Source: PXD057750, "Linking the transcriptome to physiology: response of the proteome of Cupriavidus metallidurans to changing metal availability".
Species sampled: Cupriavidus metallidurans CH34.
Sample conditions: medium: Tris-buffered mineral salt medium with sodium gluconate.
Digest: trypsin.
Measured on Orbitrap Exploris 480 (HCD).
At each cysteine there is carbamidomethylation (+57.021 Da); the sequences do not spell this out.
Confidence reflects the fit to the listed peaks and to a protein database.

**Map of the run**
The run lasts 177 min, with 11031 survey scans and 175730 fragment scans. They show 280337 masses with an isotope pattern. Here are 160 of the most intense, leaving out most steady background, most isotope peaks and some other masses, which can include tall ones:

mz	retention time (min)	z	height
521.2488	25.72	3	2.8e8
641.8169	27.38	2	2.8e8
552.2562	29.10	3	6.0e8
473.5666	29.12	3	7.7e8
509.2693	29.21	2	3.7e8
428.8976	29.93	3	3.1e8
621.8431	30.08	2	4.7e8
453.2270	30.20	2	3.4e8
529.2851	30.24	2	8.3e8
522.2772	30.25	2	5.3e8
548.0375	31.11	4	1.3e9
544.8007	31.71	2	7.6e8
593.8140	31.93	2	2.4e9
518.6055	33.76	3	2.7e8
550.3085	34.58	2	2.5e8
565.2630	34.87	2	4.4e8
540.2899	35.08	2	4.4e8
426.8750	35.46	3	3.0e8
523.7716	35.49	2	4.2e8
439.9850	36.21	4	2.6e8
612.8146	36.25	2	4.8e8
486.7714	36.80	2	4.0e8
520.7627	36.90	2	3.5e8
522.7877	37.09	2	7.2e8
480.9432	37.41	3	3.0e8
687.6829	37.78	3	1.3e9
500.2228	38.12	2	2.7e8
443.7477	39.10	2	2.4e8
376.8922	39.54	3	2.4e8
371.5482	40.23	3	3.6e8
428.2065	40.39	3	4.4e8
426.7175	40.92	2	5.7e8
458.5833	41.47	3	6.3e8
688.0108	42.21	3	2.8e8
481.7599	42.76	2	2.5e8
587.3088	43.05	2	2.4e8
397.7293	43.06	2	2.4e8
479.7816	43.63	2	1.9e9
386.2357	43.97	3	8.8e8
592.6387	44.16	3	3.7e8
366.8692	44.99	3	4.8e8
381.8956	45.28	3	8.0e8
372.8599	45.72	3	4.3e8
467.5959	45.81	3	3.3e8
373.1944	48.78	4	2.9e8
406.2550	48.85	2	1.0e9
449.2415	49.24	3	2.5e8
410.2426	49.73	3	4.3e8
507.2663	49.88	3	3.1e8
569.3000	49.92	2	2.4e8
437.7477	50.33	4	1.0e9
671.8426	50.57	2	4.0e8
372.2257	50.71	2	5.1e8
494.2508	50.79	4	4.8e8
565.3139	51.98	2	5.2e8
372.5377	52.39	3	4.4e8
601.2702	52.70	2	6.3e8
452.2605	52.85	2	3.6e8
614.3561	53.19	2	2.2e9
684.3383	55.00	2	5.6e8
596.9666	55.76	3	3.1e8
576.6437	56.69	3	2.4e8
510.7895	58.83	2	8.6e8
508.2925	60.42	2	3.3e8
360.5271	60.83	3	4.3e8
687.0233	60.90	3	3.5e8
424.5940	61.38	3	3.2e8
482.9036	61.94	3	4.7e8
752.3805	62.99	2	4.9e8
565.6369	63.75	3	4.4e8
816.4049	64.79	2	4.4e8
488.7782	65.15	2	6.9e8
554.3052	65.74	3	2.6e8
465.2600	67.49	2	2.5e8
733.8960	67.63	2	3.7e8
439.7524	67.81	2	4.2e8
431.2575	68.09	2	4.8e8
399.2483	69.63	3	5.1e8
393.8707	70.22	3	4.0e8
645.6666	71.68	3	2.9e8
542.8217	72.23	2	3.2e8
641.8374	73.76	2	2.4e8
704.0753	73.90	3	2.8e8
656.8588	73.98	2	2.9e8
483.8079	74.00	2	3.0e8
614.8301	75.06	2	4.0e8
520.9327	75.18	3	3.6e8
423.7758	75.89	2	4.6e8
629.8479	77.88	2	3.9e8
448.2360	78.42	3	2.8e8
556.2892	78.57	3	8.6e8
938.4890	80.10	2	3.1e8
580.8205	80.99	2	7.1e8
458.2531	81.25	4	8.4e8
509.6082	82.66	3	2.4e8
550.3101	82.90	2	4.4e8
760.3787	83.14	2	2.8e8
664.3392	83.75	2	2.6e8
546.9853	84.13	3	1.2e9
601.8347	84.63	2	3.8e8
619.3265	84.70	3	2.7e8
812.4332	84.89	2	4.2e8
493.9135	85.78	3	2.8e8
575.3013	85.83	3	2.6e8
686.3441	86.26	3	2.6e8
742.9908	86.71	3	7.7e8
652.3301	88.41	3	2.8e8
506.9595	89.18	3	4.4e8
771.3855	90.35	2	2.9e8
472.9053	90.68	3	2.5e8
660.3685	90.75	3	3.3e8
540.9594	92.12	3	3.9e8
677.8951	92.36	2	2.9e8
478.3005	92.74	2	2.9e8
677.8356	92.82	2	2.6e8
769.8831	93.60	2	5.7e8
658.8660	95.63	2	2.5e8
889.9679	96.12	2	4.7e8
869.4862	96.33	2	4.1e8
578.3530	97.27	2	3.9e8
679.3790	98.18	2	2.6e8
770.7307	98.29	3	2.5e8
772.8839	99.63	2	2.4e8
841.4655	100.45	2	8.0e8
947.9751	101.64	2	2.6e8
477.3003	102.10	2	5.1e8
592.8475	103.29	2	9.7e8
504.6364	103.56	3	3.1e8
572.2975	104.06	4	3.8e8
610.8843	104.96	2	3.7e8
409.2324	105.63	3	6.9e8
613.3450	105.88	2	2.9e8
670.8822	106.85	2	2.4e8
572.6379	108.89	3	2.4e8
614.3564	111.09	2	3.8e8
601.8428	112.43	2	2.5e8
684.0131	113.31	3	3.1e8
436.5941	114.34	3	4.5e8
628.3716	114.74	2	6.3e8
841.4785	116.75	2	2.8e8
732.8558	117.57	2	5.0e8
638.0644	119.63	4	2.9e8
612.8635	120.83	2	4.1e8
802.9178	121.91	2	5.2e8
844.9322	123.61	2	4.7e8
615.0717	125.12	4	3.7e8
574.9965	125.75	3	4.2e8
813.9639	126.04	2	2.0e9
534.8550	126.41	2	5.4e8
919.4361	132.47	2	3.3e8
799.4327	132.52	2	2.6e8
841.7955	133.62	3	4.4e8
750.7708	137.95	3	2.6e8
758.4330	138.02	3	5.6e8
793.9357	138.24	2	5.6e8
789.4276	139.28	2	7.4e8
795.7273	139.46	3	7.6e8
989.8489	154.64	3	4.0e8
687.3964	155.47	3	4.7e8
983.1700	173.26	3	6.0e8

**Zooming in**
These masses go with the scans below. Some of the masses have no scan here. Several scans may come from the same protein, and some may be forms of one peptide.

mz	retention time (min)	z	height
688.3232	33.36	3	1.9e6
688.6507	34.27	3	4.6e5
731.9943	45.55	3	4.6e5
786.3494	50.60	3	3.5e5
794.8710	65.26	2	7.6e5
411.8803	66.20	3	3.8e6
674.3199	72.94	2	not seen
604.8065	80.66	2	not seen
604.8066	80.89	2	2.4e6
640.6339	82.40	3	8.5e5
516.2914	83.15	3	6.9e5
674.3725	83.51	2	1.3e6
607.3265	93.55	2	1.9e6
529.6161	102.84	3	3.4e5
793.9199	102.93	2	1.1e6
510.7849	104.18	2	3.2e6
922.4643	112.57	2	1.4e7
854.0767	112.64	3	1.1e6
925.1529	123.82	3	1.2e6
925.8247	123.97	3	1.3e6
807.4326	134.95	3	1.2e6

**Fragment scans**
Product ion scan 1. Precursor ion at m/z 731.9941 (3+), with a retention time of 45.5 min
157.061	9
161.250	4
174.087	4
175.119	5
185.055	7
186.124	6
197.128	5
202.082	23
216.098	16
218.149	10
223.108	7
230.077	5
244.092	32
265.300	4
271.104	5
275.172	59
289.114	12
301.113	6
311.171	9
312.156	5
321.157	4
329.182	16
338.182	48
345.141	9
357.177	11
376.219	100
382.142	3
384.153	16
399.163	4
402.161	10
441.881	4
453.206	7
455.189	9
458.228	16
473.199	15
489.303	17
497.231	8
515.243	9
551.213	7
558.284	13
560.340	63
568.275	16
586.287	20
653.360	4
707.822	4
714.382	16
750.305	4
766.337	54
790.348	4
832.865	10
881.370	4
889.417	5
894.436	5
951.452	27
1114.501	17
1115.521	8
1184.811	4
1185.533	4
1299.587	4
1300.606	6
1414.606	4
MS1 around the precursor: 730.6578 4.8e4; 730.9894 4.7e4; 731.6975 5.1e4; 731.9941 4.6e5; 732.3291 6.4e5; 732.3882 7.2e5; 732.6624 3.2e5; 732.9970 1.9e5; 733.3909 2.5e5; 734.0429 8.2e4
Explained peaks:
- 175.119: y1+ +R
- 338.182: y2+ +Y
- 453.206: y3+ +D
- 766.337: y6+ +PTD
- 894.436: y7+ +K
- 951.452: y8+ +G
- 1114.501: y9+ +Y
- 1185.533: y10+ +A
- 1299.587: y11+ +N
- 1414.606: y12+ +D
- 707.822: y12++
- 832.865: y14++ +SY
- 889.417: y15++ +L
- 202.082: b2+ +SN
- 289.114: b3+ +S
- 321.157: y2-NH3+
- 551.213: y4-NH3+
- 185.055: b2-NH3+
- 271.104: b3-H2O+
- 399.163: b4-H2O+
- 174.087: a2+
- 301.113: internal-DNA
- 311.171: internal-SQL-H2O
- 329.182: internal-SQL
Leading candidate: SNSQLSYDNAYGKPTDDYR [0.99]
Protein: Outer membrane cobalamin receptor, TonB dependent(BtuB) (btuB, Q1LJL4)

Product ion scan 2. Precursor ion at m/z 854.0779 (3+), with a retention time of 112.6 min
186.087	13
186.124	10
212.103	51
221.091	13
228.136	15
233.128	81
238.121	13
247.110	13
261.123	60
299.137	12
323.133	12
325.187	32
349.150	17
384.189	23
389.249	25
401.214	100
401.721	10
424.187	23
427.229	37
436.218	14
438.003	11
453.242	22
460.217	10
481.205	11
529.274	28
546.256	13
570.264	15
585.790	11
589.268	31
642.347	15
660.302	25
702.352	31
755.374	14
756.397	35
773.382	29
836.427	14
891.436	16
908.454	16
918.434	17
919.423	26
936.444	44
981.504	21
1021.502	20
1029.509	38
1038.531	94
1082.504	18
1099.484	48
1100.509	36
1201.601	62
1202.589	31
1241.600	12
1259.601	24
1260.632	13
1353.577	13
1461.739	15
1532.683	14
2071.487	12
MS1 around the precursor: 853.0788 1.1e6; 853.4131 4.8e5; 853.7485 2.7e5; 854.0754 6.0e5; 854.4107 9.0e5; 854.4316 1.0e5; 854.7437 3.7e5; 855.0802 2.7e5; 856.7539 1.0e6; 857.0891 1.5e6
Explained peaks:
- 401.214: y3+ +PER
- 529.274: y4+ +Q
- 642.347: y5+ +L
- 756.397: y6+ +N
- 427.229: y7++ +P
- 981.504: y8+ +Q
- 1038.531: y9+ +G
- 1201.601: y10+ +Y
- 660.302: b6+
- 773.382: b7+ +L
- 936.444: b8+ +Y
- 384.189: y3-NH3+
- 836.427: y7-NH3+
- 1021.502: y9-NH3+
- 755.374: b7-H2O+
- 918.434: b8-H2O+
- 919.423: b8-NH3+
- 908.454: a8+
- 186.087: internal-GQ
- 212.103: internal-PN
- 221.091: internal-YG
- 228.136: internal-NL
- 233.128: internal-YP-CO
- 261.123: internal-YP
- 325.187: internal-PNL
- 349.150: internal-YGQ
- 424.187: internal-YYP
- 453.242: internal-QPNL
- 460.217: internal-PTFN
- 481.205: internal-PYYG
Leading candidate: APTFNELYYPYYGQPNLQPER [0.99]
Protein: Outer membrane cobalamin receptor, TonB dependent(BtuB) (btuB, Q1LJL4)

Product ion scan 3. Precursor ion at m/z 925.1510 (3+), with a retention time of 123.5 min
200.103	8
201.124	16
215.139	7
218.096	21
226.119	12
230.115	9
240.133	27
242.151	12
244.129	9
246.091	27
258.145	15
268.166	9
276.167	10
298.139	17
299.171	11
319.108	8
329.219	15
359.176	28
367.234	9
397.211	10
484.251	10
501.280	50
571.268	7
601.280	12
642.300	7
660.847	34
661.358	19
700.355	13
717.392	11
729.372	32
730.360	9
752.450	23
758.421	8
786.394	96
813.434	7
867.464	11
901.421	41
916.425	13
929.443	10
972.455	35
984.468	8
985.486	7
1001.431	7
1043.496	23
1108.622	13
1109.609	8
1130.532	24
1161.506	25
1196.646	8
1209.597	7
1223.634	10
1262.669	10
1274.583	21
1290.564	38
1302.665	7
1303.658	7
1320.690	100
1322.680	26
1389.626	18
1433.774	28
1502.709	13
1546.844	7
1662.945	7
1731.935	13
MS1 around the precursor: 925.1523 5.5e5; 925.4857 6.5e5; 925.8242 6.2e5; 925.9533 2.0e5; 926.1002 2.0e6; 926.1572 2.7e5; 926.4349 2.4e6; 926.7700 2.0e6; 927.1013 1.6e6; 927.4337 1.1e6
Explained peaks:
- 752.450: y6+
- 867.464: y7+ +D
- 1108.622: y9+ +QI
- 1223.634: y10+ +D
- 1320.690: y11+ +P
- 660.847: y11++
- 1433.774: y12+ +L
- 717.392: y12++
- 1546.844: y13+ +I
- 1731.935: y15+ +AN
- 201.124: b2+ +IS
- 258.145: b3+ +G
- 929.443: b10+
- 1302.665: y11-H2O+
- 1303.658: y11-NH3+
- 240.133: b3-H2O+
- 1209.597: b13-H2O+
- 1322.680: b14-H2O+
- 226.119: internal-SGV-H2O
- 244.129: internal-SGV
- 299.171: internal-IAN
Leading candidate: ISGVSN[Deamidated]GNAQIANILPDQIDHIEVVR [0.75]; else ISGVSNGN[Deamidated]AQIANILPDQIDHIEVVR [0.10]
Protein: Outer membrane cobalamin receptor, TonB dependent(BtuB) (btuB, Q1LJL4)

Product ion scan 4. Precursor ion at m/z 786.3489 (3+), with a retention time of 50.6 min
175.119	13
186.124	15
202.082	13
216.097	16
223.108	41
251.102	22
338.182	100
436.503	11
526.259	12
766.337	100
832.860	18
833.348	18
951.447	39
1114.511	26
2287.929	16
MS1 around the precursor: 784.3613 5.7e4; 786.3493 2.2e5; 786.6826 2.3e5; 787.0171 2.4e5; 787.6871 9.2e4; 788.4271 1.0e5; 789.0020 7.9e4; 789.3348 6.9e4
Against scan 1, the neutral mass is about 163.06 Da heavier. Shared peaks include that scan's y1+, y2+, y6+, y8+, y9+ and y14++.
Explained peaks:
- 175.119: y1+ +R
- 338.182: y2+ +Y
- 766.337: y6+
- 951.447: y8+ +GK
- 1114.511: y9+ +Y
- 832.860: y14++
- 251.102: b2+ +YS
- 223.108: a2+
- 186.124: internal-GK
- 202.082: internal-SN
- 216.097: internal-SQ
Leading candidate: YSNSQLSYDNAYGKPTDDYR [0.90]
Protein: Outer membrane cobalamin receptor, TonB dependent(BtuB) (btuB, Q1LJL4)

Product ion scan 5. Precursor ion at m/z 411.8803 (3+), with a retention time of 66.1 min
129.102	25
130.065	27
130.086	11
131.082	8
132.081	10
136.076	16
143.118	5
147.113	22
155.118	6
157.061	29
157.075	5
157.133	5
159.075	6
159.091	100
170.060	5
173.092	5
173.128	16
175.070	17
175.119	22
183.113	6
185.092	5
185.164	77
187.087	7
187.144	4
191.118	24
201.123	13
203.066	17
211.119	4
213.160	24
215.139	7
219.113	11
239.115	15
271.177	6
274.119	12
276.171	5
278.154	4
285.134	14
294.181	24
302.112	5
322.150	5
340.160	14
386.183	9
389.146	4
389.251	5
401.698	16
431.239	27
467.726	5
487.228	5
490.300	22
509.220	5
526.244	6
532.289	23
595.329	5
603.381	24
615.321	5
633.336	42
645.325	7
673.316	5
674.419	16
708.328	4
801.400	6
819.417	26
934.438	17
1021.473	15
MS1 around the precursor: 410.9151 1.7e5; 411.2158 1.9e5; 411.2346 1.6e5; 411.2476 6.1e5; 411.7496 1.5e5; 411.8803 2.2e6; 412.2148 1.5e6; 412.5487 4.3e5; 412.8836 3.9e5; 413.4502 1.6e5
Explained peaks:
- 147.113: y1+ +K
- 294.181: y2+ +F
- 431.239: y3+ +H
- 532.289: y4+ +T
- 633.336: y5+ +T
- 819.417: y6+ +W
- 934.438: y7+ +D
- 467.726: y7++
- 1021.473: y8+ +S
- 213.160: b2+ +VL
- 129.102: y1-H2O+
- 130.086: y1-NH3+
- 276.171: y2-H2O+
- 615.321: y5-H2O+
- 801.400: y6-H2O+
- 401.698: y6-NH3++
- 185.164: a2+
- 173.128: internal-LS-CO
- 175.070: internal-SD-CO
- 183.113: internal-LS-H2O
- 201.123: internal-LS
- 203.066: internal-SD
- 211.119: internal-TH-CO
- 239.115: internal-TH
- 274.119: internal-DW-CO
- 285.134: internal-HF
- 302.112: internal-DW
- 322.150: internal-TTH-H2O
- 340.160: internal-TTH
- 386.183: internal-THF
- 389.146: internal-SDW
- 487.228: internal-TTHF
- 526.244: internal-WTTH
- 159.091: imm(W)
Leading candidate: VLSDWTTHFK [0.99]
Protein: Outer membrane cobalamin receptor, TonB dependent(BtuB) (btuB, Q1LJL4)
Probably co-isolated: FAITTLR (2+, m/z 411.25): y1+ 175.119, b2+ 219.113, y3+ 389.251, y4+ 490.300, y5+ 603.381, y6+ 674.419

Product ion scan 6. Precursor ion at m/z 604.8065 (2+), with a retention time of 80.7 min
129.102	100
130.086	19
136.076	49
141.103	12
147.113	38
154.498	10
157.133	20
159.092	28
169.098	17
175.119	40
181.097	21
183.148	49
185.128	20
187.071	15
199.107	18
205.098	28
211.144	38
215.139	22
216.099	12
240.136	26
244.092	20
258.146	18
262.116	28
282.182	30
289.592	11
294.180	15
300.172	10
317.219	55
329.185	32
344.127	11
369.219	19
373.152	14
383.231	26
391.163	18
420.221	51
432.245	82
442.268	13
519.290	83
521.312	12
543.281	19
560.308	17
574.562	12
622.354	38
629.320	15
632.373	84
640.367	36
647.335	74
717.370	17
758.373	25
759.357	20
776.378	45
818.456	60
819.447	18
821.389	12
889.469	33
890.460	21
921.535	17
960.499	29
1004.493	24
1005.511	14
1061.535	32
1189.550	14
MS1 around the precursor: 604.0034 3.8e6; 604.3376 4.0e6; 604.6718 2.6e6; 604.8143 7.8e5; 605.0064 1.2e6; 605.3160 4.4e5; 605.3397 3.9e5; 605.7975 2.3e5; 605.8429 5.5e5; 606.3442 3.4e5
Explained peaks:
- 175.119: y1+ +R
- 420.221: y4+ +SSA
- 519.290: y5+ +V
- 632.373: y6+ +L
- 818.456: y7+ +W
- 1061.535: y10+ +GGE
- 205.098: b2+ +FG
- 262.116: b3+ +G
- 391.163: b4+ +E
- 373.152: b4-H2O+
- 244.092: internal-GGE
- 159.092: imm(W)
Leading candidate: FGGEWLVSSAR [0.99]
Protein: Outer membrane cobalamin receptor, TonB dependent(BtuB) (btuB, Q1LJL4)

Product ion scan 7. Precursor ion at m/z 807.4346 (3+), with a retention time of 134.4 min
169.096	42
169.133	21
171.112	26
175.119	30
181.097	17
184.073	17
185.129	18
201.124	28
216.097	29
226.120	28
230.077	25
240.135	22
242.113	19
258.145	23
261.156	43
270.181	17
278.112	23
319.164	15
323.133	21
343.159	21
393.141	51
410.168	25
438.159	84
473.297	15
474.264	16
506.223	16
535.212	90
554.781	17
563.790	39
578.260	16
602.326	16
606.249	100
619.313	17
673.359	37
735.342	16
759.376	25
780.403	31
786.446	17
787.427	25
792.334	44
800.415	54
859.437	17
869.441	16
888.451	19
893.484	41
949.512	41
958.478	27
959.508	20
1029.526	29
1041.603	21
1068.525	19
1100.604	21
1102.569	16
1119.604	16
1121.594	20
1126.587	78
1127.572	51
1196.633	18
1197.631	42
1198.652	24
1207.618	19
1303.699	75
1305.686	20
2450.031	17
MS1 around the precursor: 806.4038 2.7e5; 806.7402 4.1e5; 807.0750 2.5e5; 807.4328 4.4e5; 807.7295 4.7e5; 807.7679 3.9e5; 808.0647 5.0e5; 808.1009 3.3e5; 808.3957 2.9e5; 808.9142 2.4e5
Explained peaks:
- 261.156: y2+ +NK
- 474.264: y4+ +NV
- 602.326: y5+ +Q
- 673.359: y6+ +A
- 786.446: y7+ +L
- 949.512: y8+ +Y
- 1119.604: y10+ +GL
- 1303.699: y12+ +PS
- 278.112: b2+ +YN
- 393.141: b3+ +D
- 506.223: b4+ +L
- 619.313: b5+ +I
- 1102.569: y10-NH3+
- 1196.633: b11-H2O+
- 1197.631: b11-NH3+
- 240.135: internal-VSA-H2O
- 242.113: internal-PSG
- 258.145: internal-VSA
- 343.159: internal-NDL
Leading candidate: YNDLIVSALQPSGLYLAQNVNK [0.99]
Protein: Outer membrane cobalamin receptor, TonB dependent(BtuB) (btuB, Q1LJL4)

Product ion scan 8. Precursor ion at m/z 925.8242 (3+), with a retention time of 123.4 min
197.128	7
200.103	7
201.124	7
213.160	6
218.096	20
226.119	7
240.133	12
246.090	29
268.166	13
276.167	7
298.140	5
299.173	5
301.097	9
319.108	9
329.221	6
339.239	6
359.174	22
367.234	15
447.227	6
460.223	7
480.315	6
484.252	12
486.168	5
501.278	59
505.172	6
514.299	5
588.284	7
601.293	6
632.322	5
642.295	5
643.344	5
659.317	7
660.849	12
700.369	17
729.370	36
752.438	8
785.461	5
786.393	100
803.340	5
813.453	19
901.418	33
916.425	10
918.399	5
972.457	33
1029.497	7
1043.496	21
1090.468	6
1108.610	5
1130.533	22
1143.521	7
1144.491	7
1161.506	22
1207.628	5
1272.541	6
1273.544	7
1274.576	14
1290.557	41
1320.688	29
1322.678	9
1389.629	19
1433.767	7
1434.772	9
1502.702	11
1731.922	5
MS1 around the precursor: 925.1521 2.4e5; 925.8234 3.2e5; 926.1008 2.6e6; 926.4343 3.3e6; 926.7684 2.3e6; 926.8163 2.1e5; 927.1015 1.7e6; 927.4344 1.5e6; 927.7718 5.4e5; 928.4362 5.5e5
Explained peaks:
- 752.438: y6+
- 1108.610: y9+ +QID
- 1320.688: y11+ +PD
- 660.849: y11++
- 1433.767: y12+ +L
- 1731.922: y15+ +ANI
- 201.124: b2+ +IS
- 240.133: b3-H2O+
- 1322.678: b14-H2O+
- 1434.772: y12+ 13C
Leading candidate: ISGVSN[Deamidated]GNAQIANILPDQIDHIEVVR picked at isotope +2 [0.45]; else ISGVSNGN[Deamidated]AQIANILPDQIDHIEVVR picked at isotope +2 [0.10]
Protein: Outer membrane cobalamin receptor, TonB dependent(BtuB) (btuB, Q1LJL4), if the peptide is right

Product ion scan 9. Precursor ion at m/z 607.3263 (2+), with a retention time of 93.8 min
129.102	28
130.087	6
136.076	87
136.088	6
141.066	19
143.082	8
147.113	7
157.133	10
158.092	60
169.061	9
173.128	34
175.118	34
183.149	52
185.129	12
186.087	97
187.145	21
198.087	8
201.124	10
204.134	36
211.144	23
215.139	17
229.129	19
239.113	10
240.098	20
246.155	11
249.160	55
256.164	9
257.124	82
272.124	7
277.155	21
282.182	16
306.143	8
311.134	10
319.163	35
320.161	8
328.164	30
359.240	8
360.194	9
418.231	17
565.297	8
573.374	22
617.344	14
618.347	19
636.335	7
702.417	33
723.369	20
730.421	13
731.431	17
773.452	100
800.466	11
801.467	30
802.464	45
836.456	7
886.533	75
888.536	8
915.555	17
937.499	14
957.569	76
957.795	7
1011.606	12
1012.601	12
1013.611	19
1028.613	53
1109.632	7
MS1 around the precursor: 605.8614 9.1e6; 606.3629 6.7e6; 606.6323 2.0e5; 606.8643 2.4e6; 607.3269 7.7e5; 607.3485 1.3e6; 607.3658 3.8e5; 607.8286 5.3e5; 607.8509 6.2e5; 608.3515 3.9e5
Explained peaks:
- 147.113: y1+ +K
- 204.134: y2+ +G
- 319.163: y3+ +N[Deamidated]
- 418.231: y4+ +V
- 565.297: y5+ +F
- 636.335: y6+ +A
- 723.369: y7+ +S
- 836.456: y8+ +L
- 937.499: y9+ +T
- 277.155: b2+ +LY
- 129.102: y1-H2O+
- 130.087: y1-NH3+
- 360.194: b3-H2O+
- 249.160: a2+
- 272.124: internal-VN[Deamidated]G
- 306.143: internal-SAF
- 136.076: imm(Y)
Leading candidate: LYTLSAFVN[Deamidated]GK [0.99]
Protein: Outer membrane cobalamin receptor, TonB dependent(BtuB) (btuB, Q1LJL4)

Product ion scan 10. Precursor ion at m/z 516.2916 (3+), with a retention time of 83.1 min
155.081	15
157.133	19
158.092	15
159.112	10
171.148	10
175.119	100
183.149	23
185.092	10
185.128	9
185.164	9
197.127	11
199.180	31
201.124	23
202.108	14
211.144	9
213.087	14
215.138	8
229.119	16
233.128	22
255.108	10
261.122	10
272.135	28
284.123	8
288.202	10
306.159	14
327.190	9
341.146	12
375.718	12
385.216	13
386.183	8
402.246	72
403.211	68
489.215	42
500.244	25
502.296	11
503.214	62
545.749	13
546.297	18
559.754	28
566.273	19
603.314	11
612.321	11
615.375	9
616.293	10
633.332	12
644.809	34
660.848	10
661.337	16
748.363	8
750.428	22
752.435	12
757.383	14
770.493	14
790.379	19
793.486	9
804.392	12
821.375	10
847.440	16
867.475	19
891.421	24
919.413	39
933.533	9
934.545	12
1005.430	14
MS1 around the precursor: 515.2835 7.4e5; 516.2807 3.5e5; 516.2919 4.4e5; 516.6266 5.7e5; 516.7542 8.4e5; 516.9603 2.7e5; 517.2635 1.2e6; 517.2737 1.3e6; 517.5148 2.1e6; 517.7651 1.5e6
Explained peaks:
- 175.119: y1+ +R
- 502.296: y4+ +EVV
- 615.375: y5+ +I
- 752.435: y6+ +H
- 867.475: y7+ +D
- 612.321: y10++ +DQI
- 660.848: y11++ +P
- 158.092: y1-NH3+
- 546.297: y9-NH3++
- 603.314: y10-H2O++
- 199.180: a2+
- 341.146: internal-PDQ
Leading candidate: ILPDQIDHIEVVR [0.99]
Protein: Outer membrane cobalamin receptor, TonB dependent(BtuB) (btuB, Q1LJL4)

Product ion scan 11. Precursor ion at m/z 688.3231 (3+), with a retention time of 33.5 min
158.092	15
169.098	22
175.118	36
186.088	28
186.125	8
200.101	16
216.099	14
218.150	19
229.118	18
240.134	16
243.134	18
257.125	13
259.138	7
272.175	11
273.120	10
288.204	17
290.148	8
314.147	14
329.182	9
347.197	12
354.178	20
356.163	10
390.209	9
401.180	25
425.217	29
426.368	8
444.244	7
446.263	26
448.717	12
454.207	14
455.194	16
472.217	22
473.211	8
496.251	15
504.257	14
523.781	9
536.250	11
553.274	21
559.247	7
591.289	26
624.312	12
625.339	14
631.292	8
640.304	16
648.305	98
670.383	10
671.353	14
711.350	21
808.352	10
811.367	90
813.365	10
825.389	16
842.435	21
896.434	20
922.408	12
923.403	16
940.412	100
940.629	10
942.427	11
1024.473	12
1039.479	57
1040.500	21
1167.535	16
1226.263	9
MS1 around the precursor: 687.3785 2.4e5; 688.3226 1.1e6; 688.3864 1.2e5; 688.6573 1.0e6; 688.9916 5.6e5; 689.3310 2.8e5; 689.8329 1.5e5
Explained peaks:
- 175.118: y1+ +R
- 390.209: y3+ +NT
- 504.257: y4+ +N
- 591.289: y5+ +S
- 648.305: y6+ +G
- 811.367: y7+ +Y
- 940.412: y8+ +E
- 1039.479: y9+ +V
- 1167.535: y10+ +Q
- 216.099: b3+ +SGA
- 273.120: b4+ +G
- 401.180: b5+ +Q
- 472.217: b6+ +A
- 640.304: b8+ +PA
- 711.350: b9+ +A
- 825.389: b10+ +N
- 896.434: b11+ +A
- 1024.473: b12+ +Q
- 158.092: y1-NH3+
- 259.138: y2-NH3+
- 631.292: y6-NH3+
- 922.408: y8-H2O+
- 923.403: y8-NH3+
- 454.207: b6-H2O+
- 455.194: b6-NH3+
- 808.352: b10-NH3+
- 169.098: internal-AP
- 186.088: internal-GQ
- 200.101: internal-QA
- 229.118: internal-VE
- 240.134: internal-APA
- 257.125: internal-AGQ
- 314.147: internal-NAQ
- 354.178: internal-GQAP
- 425.217: internal-PAANA
- 553.274: internal-PAANAQ
Leading candidate: SGAGQAPAANAQVEYGSNNTR [0.99]
Protein: Outer membrane cobalamin receptor, TonB dependent(BtuB) (btuB, Q1LJL4)

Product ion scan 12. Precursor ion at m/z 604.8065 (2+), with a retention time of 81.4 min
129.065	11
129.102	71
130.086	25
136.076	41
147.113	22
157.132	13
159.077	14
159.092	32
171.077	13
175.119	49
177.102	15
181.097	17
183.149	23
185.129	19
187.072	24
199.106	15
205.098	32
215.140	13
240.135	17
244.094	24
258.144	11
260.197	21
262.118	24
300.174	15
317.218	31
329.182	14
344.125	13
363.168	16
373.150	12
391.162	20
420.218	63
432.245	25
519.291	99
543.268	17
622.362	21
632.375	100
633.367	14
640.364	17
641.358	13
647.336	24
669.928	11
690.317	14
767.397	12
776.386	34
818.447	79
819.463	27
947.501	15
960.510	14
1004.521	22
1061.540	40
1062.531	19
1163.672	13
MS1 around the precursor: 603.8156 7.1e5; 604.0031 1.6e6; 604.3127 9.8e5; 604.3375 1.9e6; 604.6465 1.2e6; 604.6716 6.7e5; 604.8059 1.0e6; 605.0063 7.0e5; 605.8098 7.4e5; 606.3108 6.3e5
Same precursor as scan 6. Shared peaks include that scan's b3+, b4+, y1+, y4+, y5+, y6+, y7+ and y10+.
Explained peaks:
- 175.119: y1+ +R
- 420.218: y4+ +SSA
- 519.291: y5+ +V
- 632.375: y6+ +L
- 818.447: y7+ +W
- 947.501: y8+ +E
- 1004.521: y9+ +G
- 1061.540: y10+ +G
- 205.098: b2+ +FG
- 262.118: b3+ +G
- 391.162: b4+ +E
- 690.317: b6+ +WL
- 373.150: b4-H2O+
- 177.102: a2+
- 363.168: a4+
- 159.077: internal-SA
- 187.072: internal-GE
- 244.094: internal-GGE
- 159.092: imm(W)
Leading candidate: FGGEWLVSSAR [0.99]
Protein: Outer membrane cobalamin receptor, TonB dependent(BtuB) (btuB, Q1LJL4)

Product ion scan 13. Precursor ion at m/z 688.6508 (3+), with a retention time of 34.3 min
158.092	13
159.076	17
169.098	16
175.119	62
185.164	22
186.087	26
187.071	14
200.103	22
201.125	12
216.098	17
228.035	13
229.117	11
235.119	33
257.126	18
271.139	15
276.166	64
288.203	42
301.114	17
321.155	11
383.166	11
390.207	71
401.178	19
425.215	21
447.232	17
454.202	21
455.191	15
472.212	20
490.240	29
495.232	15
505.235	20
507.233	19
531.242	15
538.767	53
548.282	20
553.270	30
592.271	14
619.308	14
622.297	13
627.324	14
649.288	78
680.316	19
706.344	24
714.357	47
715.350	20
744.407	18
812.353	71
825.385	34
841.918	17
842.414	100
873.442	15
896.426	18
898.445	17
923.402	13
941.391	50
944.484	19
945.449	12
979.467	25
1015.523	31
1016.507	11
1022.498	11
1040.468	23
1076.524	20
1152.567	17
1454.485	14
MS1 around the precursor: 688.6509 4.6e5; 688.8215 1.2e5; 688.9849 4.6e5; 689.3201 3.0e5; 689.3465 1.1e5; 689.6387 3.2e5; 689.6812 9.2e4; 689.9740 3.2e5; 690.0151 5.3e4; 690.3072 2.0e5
Compared with scan 11, this peptide measures about 0.98 Da heavier. Recurring here: scan 11's b3+, b5+, b6+, b10+, b11+, y1+ and y3+. Shifted by that mass: that scan's y4+ to 505.235, y5+ to 592.271, y6+ to 649.288, y7+ to 812.353, y8+ to 941.391.
Explained peaks:
- 175.119: y1+ +R
- 276.166: y2+ +T
- 390.207: y3+ +N
- 505.235: y4+ +N[Deamidated]
- 592.271: y5+ +S
- 649.288: y6+ +G
- 812.353: y7+ +Y
- 941.391: y8+ +E
- 1040.468: y9+ +V
- 216.098: b3+ +SGA
- 401.178: b5+ +GQ
- 472.212: b6+ +A
- 825.385: b10+
- 896.426: b11+ +A
- 158.092: y1-NH3+
- 383.166: b5-H2O+
- 454.202: b6-H2O+
- 455.191: b6-NH3+
- 622.297: b8-H2O+
- 186.087: internal-GAG
- 257.126: internal-AGQ
- 425.215: internal-PAANA
- 553.270: internal-PAANAQ
Leading candidate: SGAGQAPAANAQVEYGSN[Deamidated]NTR [0.60]; else SGAGQAPAANAQVEYGSNN[Deamidated]TR [0.40]
Protein: Outer membrane cobalamin receptor, TonB dependent(BtuB) (btuB, Q1LJL4)

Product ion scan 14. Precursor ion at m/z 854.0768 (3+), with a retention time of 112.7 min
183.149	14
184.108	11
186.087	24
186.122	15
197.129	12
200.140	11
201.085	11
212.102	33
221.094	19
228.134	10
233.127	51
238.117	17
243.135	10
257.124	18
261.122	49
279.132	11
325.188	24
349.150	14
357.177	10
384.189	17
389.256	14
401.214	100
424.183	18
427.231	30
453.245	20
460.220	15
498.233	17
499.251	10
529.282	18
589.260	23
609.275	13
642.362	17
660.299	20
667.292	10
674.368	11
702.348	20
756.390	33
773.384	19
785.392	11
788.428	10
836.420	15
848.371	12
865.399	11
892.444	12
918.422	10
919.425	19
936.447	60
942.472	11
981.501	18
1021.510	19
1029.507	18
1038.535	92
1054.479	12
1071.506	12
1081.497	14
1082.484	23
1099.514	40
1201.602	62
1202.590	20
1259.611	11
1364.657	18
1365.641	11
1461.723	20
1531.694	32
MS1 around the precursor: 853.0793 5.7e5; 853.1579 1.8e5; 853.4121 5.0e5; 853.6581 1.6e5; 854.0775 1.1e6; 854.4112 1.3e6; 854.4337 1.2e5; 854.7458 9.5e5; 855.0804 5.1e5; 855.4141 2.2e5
The same precursor as scan 2 and at about the same time. Recurring here: that scan's y3+, y4+, y5+, y6+, y7++, y8+, y9+ and y10+.
Explained peaks:
- 401.214: y3+ +PER
- 529.282: y4+ +Q
- 642.362: y5+ +L
- 756.390: y6+ +N
- 427.231: y7++ +P
- 981.501: y8+ +Q
- 1038.535: y9+ +G
- 1201.602: y10+ +Y
- 1364.657: y11+ +Y
- 1461.723: y12+ +P
- 660.299: b6+
- 773.384: b7+ +L
- 936.447: b8+ +Y
- 1099.514: b9+ +Y
- 384.189: y3-NH3+
- 836.420: y7-NH3+
- 1021.510: y9-NH3+
- 918.422: b8-H2O+
- 919.425: b8-NH3+
- 1081.497: b9-H2O+
- 1082.484: b9-NH3+
- 184.108: internal-PN-CO
- 186.087: internal-GQ
- 200.140: internal-NL-CO
- 212.102: internal-PN
- 221.094: internal-YG
- 228.134: internal-NL
- 233.127: internal-YP-CO
- 243.135: internal-EL
- 261.122: internal-YP
- 325.188: internal-PNL
- 349.150: internal-YGQ
- 357.177: internal-NEL
- 453.245: internal-QPNL
- 460.220: internal-PTFN
- 589.260: internal-PTFNE
- 702.348: internal-PTFNEL
Leading candidate: APTFNELYYPYYGQPNLQPER [0.99]
Protein: Outer membrane cobalamin receptor, TonB dependent(BtuB) (btuB, Q1LJL4)

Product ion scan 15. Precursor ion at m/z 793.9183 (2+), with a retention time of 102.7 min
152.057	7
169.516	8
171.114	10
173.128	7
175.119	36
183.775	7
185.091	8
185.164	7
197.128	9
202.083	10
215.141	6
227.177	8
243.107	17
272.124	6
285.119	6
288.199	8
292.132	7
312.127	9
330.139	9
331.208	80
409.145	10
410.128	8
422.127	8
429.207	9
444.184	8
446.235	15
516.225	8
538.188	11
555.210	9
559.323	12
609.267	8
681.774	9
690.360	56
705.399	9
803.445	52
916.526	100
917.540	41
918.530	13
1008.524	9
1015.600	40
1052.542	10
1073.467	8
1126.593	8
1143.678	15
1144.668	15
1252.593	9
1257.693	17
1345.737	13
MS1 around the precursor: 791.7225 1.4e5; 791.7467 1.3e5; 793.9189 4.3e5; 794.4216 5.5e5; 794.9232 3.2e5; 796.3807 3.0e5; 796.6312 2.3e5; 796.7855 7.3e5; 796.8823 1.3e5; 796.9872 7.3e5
Explained peaks:
- 175.119: y1+ +R
- 331.208: y3+ +GV
- 446.235: y4+ +D
- 559.323: y5+ +I
- 690.360: y6+ +M
- 803.445: y7+ +I
- 916.526: y8+ +L
- 1015.600: y9+ +V
- 1143.678: y10+ +Q
- 1257.693: y11+ +N
- 243.107: b3+ +GAN
- 330.139: b4+ +S
- 444.184: b5+ +N
- 429.207: y4-NH3+
- 312.127: b4-H2O+
- 555.210: b6-NH3+
- 202.083: internal-NS
- 227.177: internal-LI
- 272.124: internal-DGV
Leading candidate: GANSNQVLIMIDGVR [0.99]
Protein: Outer membrane cobalamin receptor, TonB dependent(BtuB) (btuB, Q1LJL4)

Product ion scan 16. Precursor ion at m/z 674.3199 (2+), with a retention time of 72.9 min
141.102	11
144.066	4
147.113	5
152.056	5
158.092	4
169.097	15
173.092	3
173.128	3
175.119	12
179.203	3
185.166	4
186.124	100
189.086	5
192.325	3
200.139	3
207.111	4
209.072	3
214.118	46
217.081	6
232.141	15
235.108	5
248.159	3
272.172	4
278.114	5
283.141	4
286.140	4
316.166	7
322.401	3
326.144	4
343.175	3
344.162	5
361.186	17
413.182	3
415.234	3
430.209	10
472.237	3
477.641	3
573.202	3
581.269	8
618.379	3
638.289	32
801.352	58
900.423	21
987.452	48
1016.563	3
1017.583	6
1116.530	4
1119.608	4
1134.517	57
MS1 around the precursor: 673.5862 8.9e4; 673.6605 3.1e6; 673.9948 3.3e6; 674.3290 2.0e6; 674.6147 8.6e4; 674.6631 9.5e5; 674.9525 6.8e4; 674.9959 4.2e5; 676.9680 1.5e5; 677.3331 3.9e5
Explained peaks:
- 175.119: y1+ +R
- 232.141: y2+ +G
- 581.269: y5+ +GYE
- 638.289: y6+ +G
- 801.352: y7+ +Y
- 900.423: y8+ +V
- 1134.517: y10+ +FS
- 214.118: b2+ +NV
- 361.186: b3+ +F
- 987.452: b9+
- 158.092: y1-NH3+
- 343.175: b3-H2O+
- 344.162: b3-NH3+
- 430.209: b4-H2O+
- 186.124: a2+
- 207.111: internal-FS-CO
- 235.108: internal-FS
- 278.114: internal-YGG
Leading candidate: NVFSVYGGYEGR [0.99]
Protein: Outer membrane cobalamin receptor, TonB dependent(BtuB) (btuB, Q1LJL4)

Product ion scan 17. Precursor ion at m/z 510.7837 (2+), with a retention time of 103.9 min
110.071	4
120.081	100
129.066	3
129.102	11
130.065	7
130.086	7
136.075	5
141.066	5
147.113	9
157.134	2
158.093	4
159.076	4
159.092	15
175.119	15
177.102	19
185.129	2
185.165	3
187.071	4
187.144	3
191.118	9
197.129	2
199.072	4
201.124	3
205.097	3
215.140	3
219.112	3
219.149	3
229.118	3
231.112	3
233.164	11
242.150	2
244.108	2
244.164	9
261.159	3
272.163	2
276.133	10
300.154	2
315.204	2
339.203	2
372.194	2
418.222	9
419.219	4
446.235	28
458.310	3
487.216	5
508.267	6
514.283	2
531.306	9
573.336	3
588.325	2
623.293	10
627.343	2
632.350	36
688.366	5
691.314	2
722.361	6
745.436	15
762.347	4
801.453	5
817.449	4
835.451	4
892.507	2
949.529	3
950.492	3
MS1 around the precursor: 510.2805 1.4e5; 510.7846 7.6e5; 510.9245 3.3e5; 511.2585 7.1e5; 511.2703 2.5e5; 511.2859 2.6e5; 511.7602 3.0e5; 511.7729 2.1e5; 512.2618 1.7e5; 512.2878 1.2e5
Explained peaks:
- 175.119: y1+ +R
- 418.222: y3+ +GW
- 531.306: y4+ +L
- 632.350: y5+ +T
- 745.436: y6+ +I
- 892.507: y7+ +F
- 949.529: y8+ +G
- 129.066: b2+ +AG
- 276.133: b3+ +F
- 158.093: y1-NH3+
- 514.283: y4-NH3+
- 177.102: internal-GF-CO
- 187.144: internal-IT-CO
- 197.129: internal-IT-H2O
- 205.097: internal-GF
- 215.140: internal-IT
- 233.164: internal-FI-CO
- 244.108: internal-GW
- 261.159: internal-FI
- 272.163: internal-TLG
- 120.081: imm(F)
- 159.092: imm(W)
Leading candidate: AGFITLGWR [0.99]
Protein: Outer membrane cobalamin receptor, TonB dependent(BtuB) (btuB, Q1LJL4)
Probably co-isolated: ADLVDFWR (2+, m/z 511.26): b2+ 187.071, b3+ 300.154, y3+ 508.267, y4+ 623.293, y5+ 722.361, y6+ 835.451

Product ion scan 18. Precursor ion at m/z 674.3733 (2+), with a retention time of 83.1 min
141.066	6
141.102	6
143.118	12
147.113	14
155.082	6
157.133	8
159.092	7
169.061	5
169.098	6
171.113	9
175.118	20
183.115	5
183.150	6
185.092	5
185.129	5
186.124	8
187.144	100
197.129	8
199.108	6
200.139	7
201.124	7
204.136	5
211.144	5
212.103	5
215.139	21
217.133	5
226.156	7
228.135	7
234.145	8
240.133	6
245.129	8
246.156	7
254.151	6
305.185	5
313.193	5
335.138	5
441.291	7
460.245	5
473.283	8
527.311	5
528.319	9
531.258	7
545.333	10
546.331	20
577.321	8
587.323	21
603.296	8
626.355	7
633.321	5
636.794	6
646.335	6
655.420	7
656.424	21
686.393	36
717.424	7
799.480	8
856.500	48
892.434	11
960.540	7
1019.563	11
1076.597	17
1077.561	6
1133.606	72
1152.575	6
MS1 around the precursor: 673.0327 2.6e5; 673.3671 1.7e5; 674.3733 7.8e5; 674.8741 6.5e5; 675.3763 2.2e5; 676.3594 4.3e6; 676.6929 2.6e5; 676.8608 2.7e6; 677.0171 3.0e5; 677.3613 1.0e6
Explained peaks:
- 175.118: y1+ +R
- 246.156: y2+ +A
- 473.283: y4+ +LN
- 587.323: y5+ +N
- 686.393: y6+ +V
- 799.480: y7+ +I
- 856.500: y8+ +G
- 1019.563: y9+ +Y
- 1133.606: y11+ +GG
- 215.139: b2+ +TL
- 197.129: b2-H2O+
- 254.151: b3-H2O+
- 531.258: b6-H2O+
- 187.144: a2+
- 143.118: internal-LG-CO
- 171.113: internal-LG
- 200.139: internal-NL-CO
- 228.135: internal-NL
Leading candidate: TLGGYGIVNLNAR [0.99]
Protein: Outer membrane cobalamin receptor, TonB dependent(BtuB) (btuB, Q1LJL4)

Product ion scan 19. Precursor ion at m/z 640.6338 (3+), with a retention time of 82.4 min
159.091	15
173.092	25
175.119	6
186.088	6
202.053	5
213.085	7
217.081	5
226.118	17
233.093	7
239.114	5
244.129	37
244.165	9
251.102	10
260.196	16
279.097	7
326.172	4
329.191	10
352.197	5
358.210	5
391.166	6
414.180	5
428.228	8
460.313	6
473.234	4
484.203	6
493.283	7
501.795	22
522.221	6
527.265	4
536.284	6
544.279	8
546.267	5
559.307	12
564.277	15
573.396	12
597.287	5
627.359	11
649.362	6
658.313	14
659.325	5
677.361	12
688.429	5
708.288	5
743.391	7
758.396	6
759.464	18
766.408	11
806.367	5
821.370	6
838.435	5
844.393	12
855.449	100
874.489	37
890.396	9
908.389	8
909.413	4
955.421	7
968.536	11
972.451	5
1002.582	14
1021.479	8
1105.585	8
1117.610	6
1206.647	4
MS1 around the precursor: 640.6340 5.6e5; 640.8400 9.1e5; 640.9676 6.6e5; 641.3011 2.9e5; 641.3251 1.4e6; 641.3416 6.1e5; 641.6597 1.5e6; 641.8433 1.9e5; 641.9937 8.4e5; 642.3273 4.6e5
Explained peaks:
- 244.165: y2+ +PK
- 358.210: y3+ +N
- 473.234: y4+ +D
- 658.313: y6+ +NA
- 844.393: y7+ +W
- 972.451: y8+ +Q
- 217.081: b2+ +TD
- 806.367: b8+
- 955.421: y8-NH3+
- 159.091: imm(W)
Leading candidate: TDGFSAINAAQWNADNPK [0.90]
Protein: Outer membrane cobalamin receptor, TonB dependent(BtuB) (btuB, Q1LJL4)
Probably co-isolated: TAAM[Oxidation]PDITHIPMGQIPGR (3+, m/z 641.33): b2+ 173.092, y1+ 175.119, b3+ 244.129, y3+ 329.191, b4+ 391.166, y6+ 627.359, y7+ 758.396, y8+ 855.449, y9+ 968.536, y10+ 1105.585

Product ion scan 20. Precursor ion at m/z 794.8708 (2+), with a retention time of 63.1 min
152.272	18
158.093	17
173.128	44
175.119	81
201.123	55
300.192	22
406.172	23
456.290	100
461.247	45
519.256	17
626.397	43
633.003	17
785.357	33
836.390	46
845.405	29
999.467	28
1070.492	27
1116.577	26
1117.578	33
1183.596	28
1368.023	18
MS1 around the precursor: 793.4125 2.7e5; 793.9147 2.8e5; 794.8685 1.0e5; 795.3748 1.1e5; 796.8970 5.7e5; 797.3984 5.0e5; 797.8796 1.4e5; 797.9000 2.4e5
Explained peaks:
- 175.119: y1+ +R
- 461.247: y4+ +TQG
- 836.390: y7+ +PYN[Deamidated]
- 1070.492: y9+ +AY
- 406.172: b3+ +NYQ
- 519.256: b4+ +L
- 158.093: y1-NH3+
Leading candidate: NYQLAYPYN[Deamidated]TQGR [0.98]
Protein: Outer membrane cobalamin receptor, TonB dependent(BtuB) (btuB, Q1LJL4)

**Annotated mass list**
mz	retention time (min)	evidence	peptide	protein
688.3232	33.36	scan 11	SGAGQAPAANAQVEYGSNNTR	btuB
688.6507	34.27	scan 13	SGAGQAPAANAQVEYGSN[Deamidated]NTR (site uncertain)	btuB
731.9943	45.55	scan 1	SNSQLSYDNAYGKPTDDYR	btuB
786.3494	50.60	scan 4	YSNSQLSYDNAYGKPTDDYR	btuB
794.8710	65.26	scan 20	NYQLAYPYN[Deamidated]TQGR	btuB
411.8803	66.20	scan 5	VLSDWTTHFK	btuB
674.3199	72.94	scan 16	NVFSVYGGYEGR	btuB
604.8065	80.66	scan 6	FGGEWLVSSAR	btuB
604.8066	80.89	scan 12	FGGEWLVSSAR	btuB
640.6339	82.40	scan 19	TDGFSAINAAQWNADNPK	btuB
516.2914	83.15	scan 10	ILPDQIDHIEVVR	btuB
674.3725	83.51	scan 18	TLGGYGIVNLNAR	btuB
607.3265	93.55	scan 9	LYTLSAFVN[Deamidated]GK	btuB
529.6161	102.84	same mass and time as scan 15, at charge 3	GANSNQVLIMIDGVR	btuB
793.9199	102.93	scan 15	GANSNQVLIMIDGVR	btuB
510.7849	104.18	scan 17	AGFITLGWR	btuB
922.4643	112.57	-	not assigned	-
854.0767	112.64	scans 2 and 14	APTFNELYYPYYGQPNLQPER	btuB
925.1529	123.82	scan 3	ISGVSN[Deamidated]GNAQIANILPDQIDHIEVVR (uncertain)	btuB
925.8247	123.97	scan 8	ISGVSN[Deamidated]GNAQIANILPDQIDHIEVVR picked at isotope +2 (only a guess)	btuB, if the peptide is right
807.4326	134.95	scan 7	YNDLIVSALQPSGLYLAQNVNK	btuB

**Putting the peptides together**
- Scans 1, 2, 3, 4, 5, 6, 7, 9, 10, 11, 12, 13, 14, 15, 16, 17, 18, 19 and 20: 16 peptides of Outer membrane cobalamin receptor, TonB dependent(BtuB) (btuB, Q1LJL4). These scans cover residues 171-211, 233-253, 277-294, 334-353, 358-378, 441-452, 500-520, 547-568, 626-636, 643-655 and 675-696 of its 698 residues. Scan 8 may belong here too.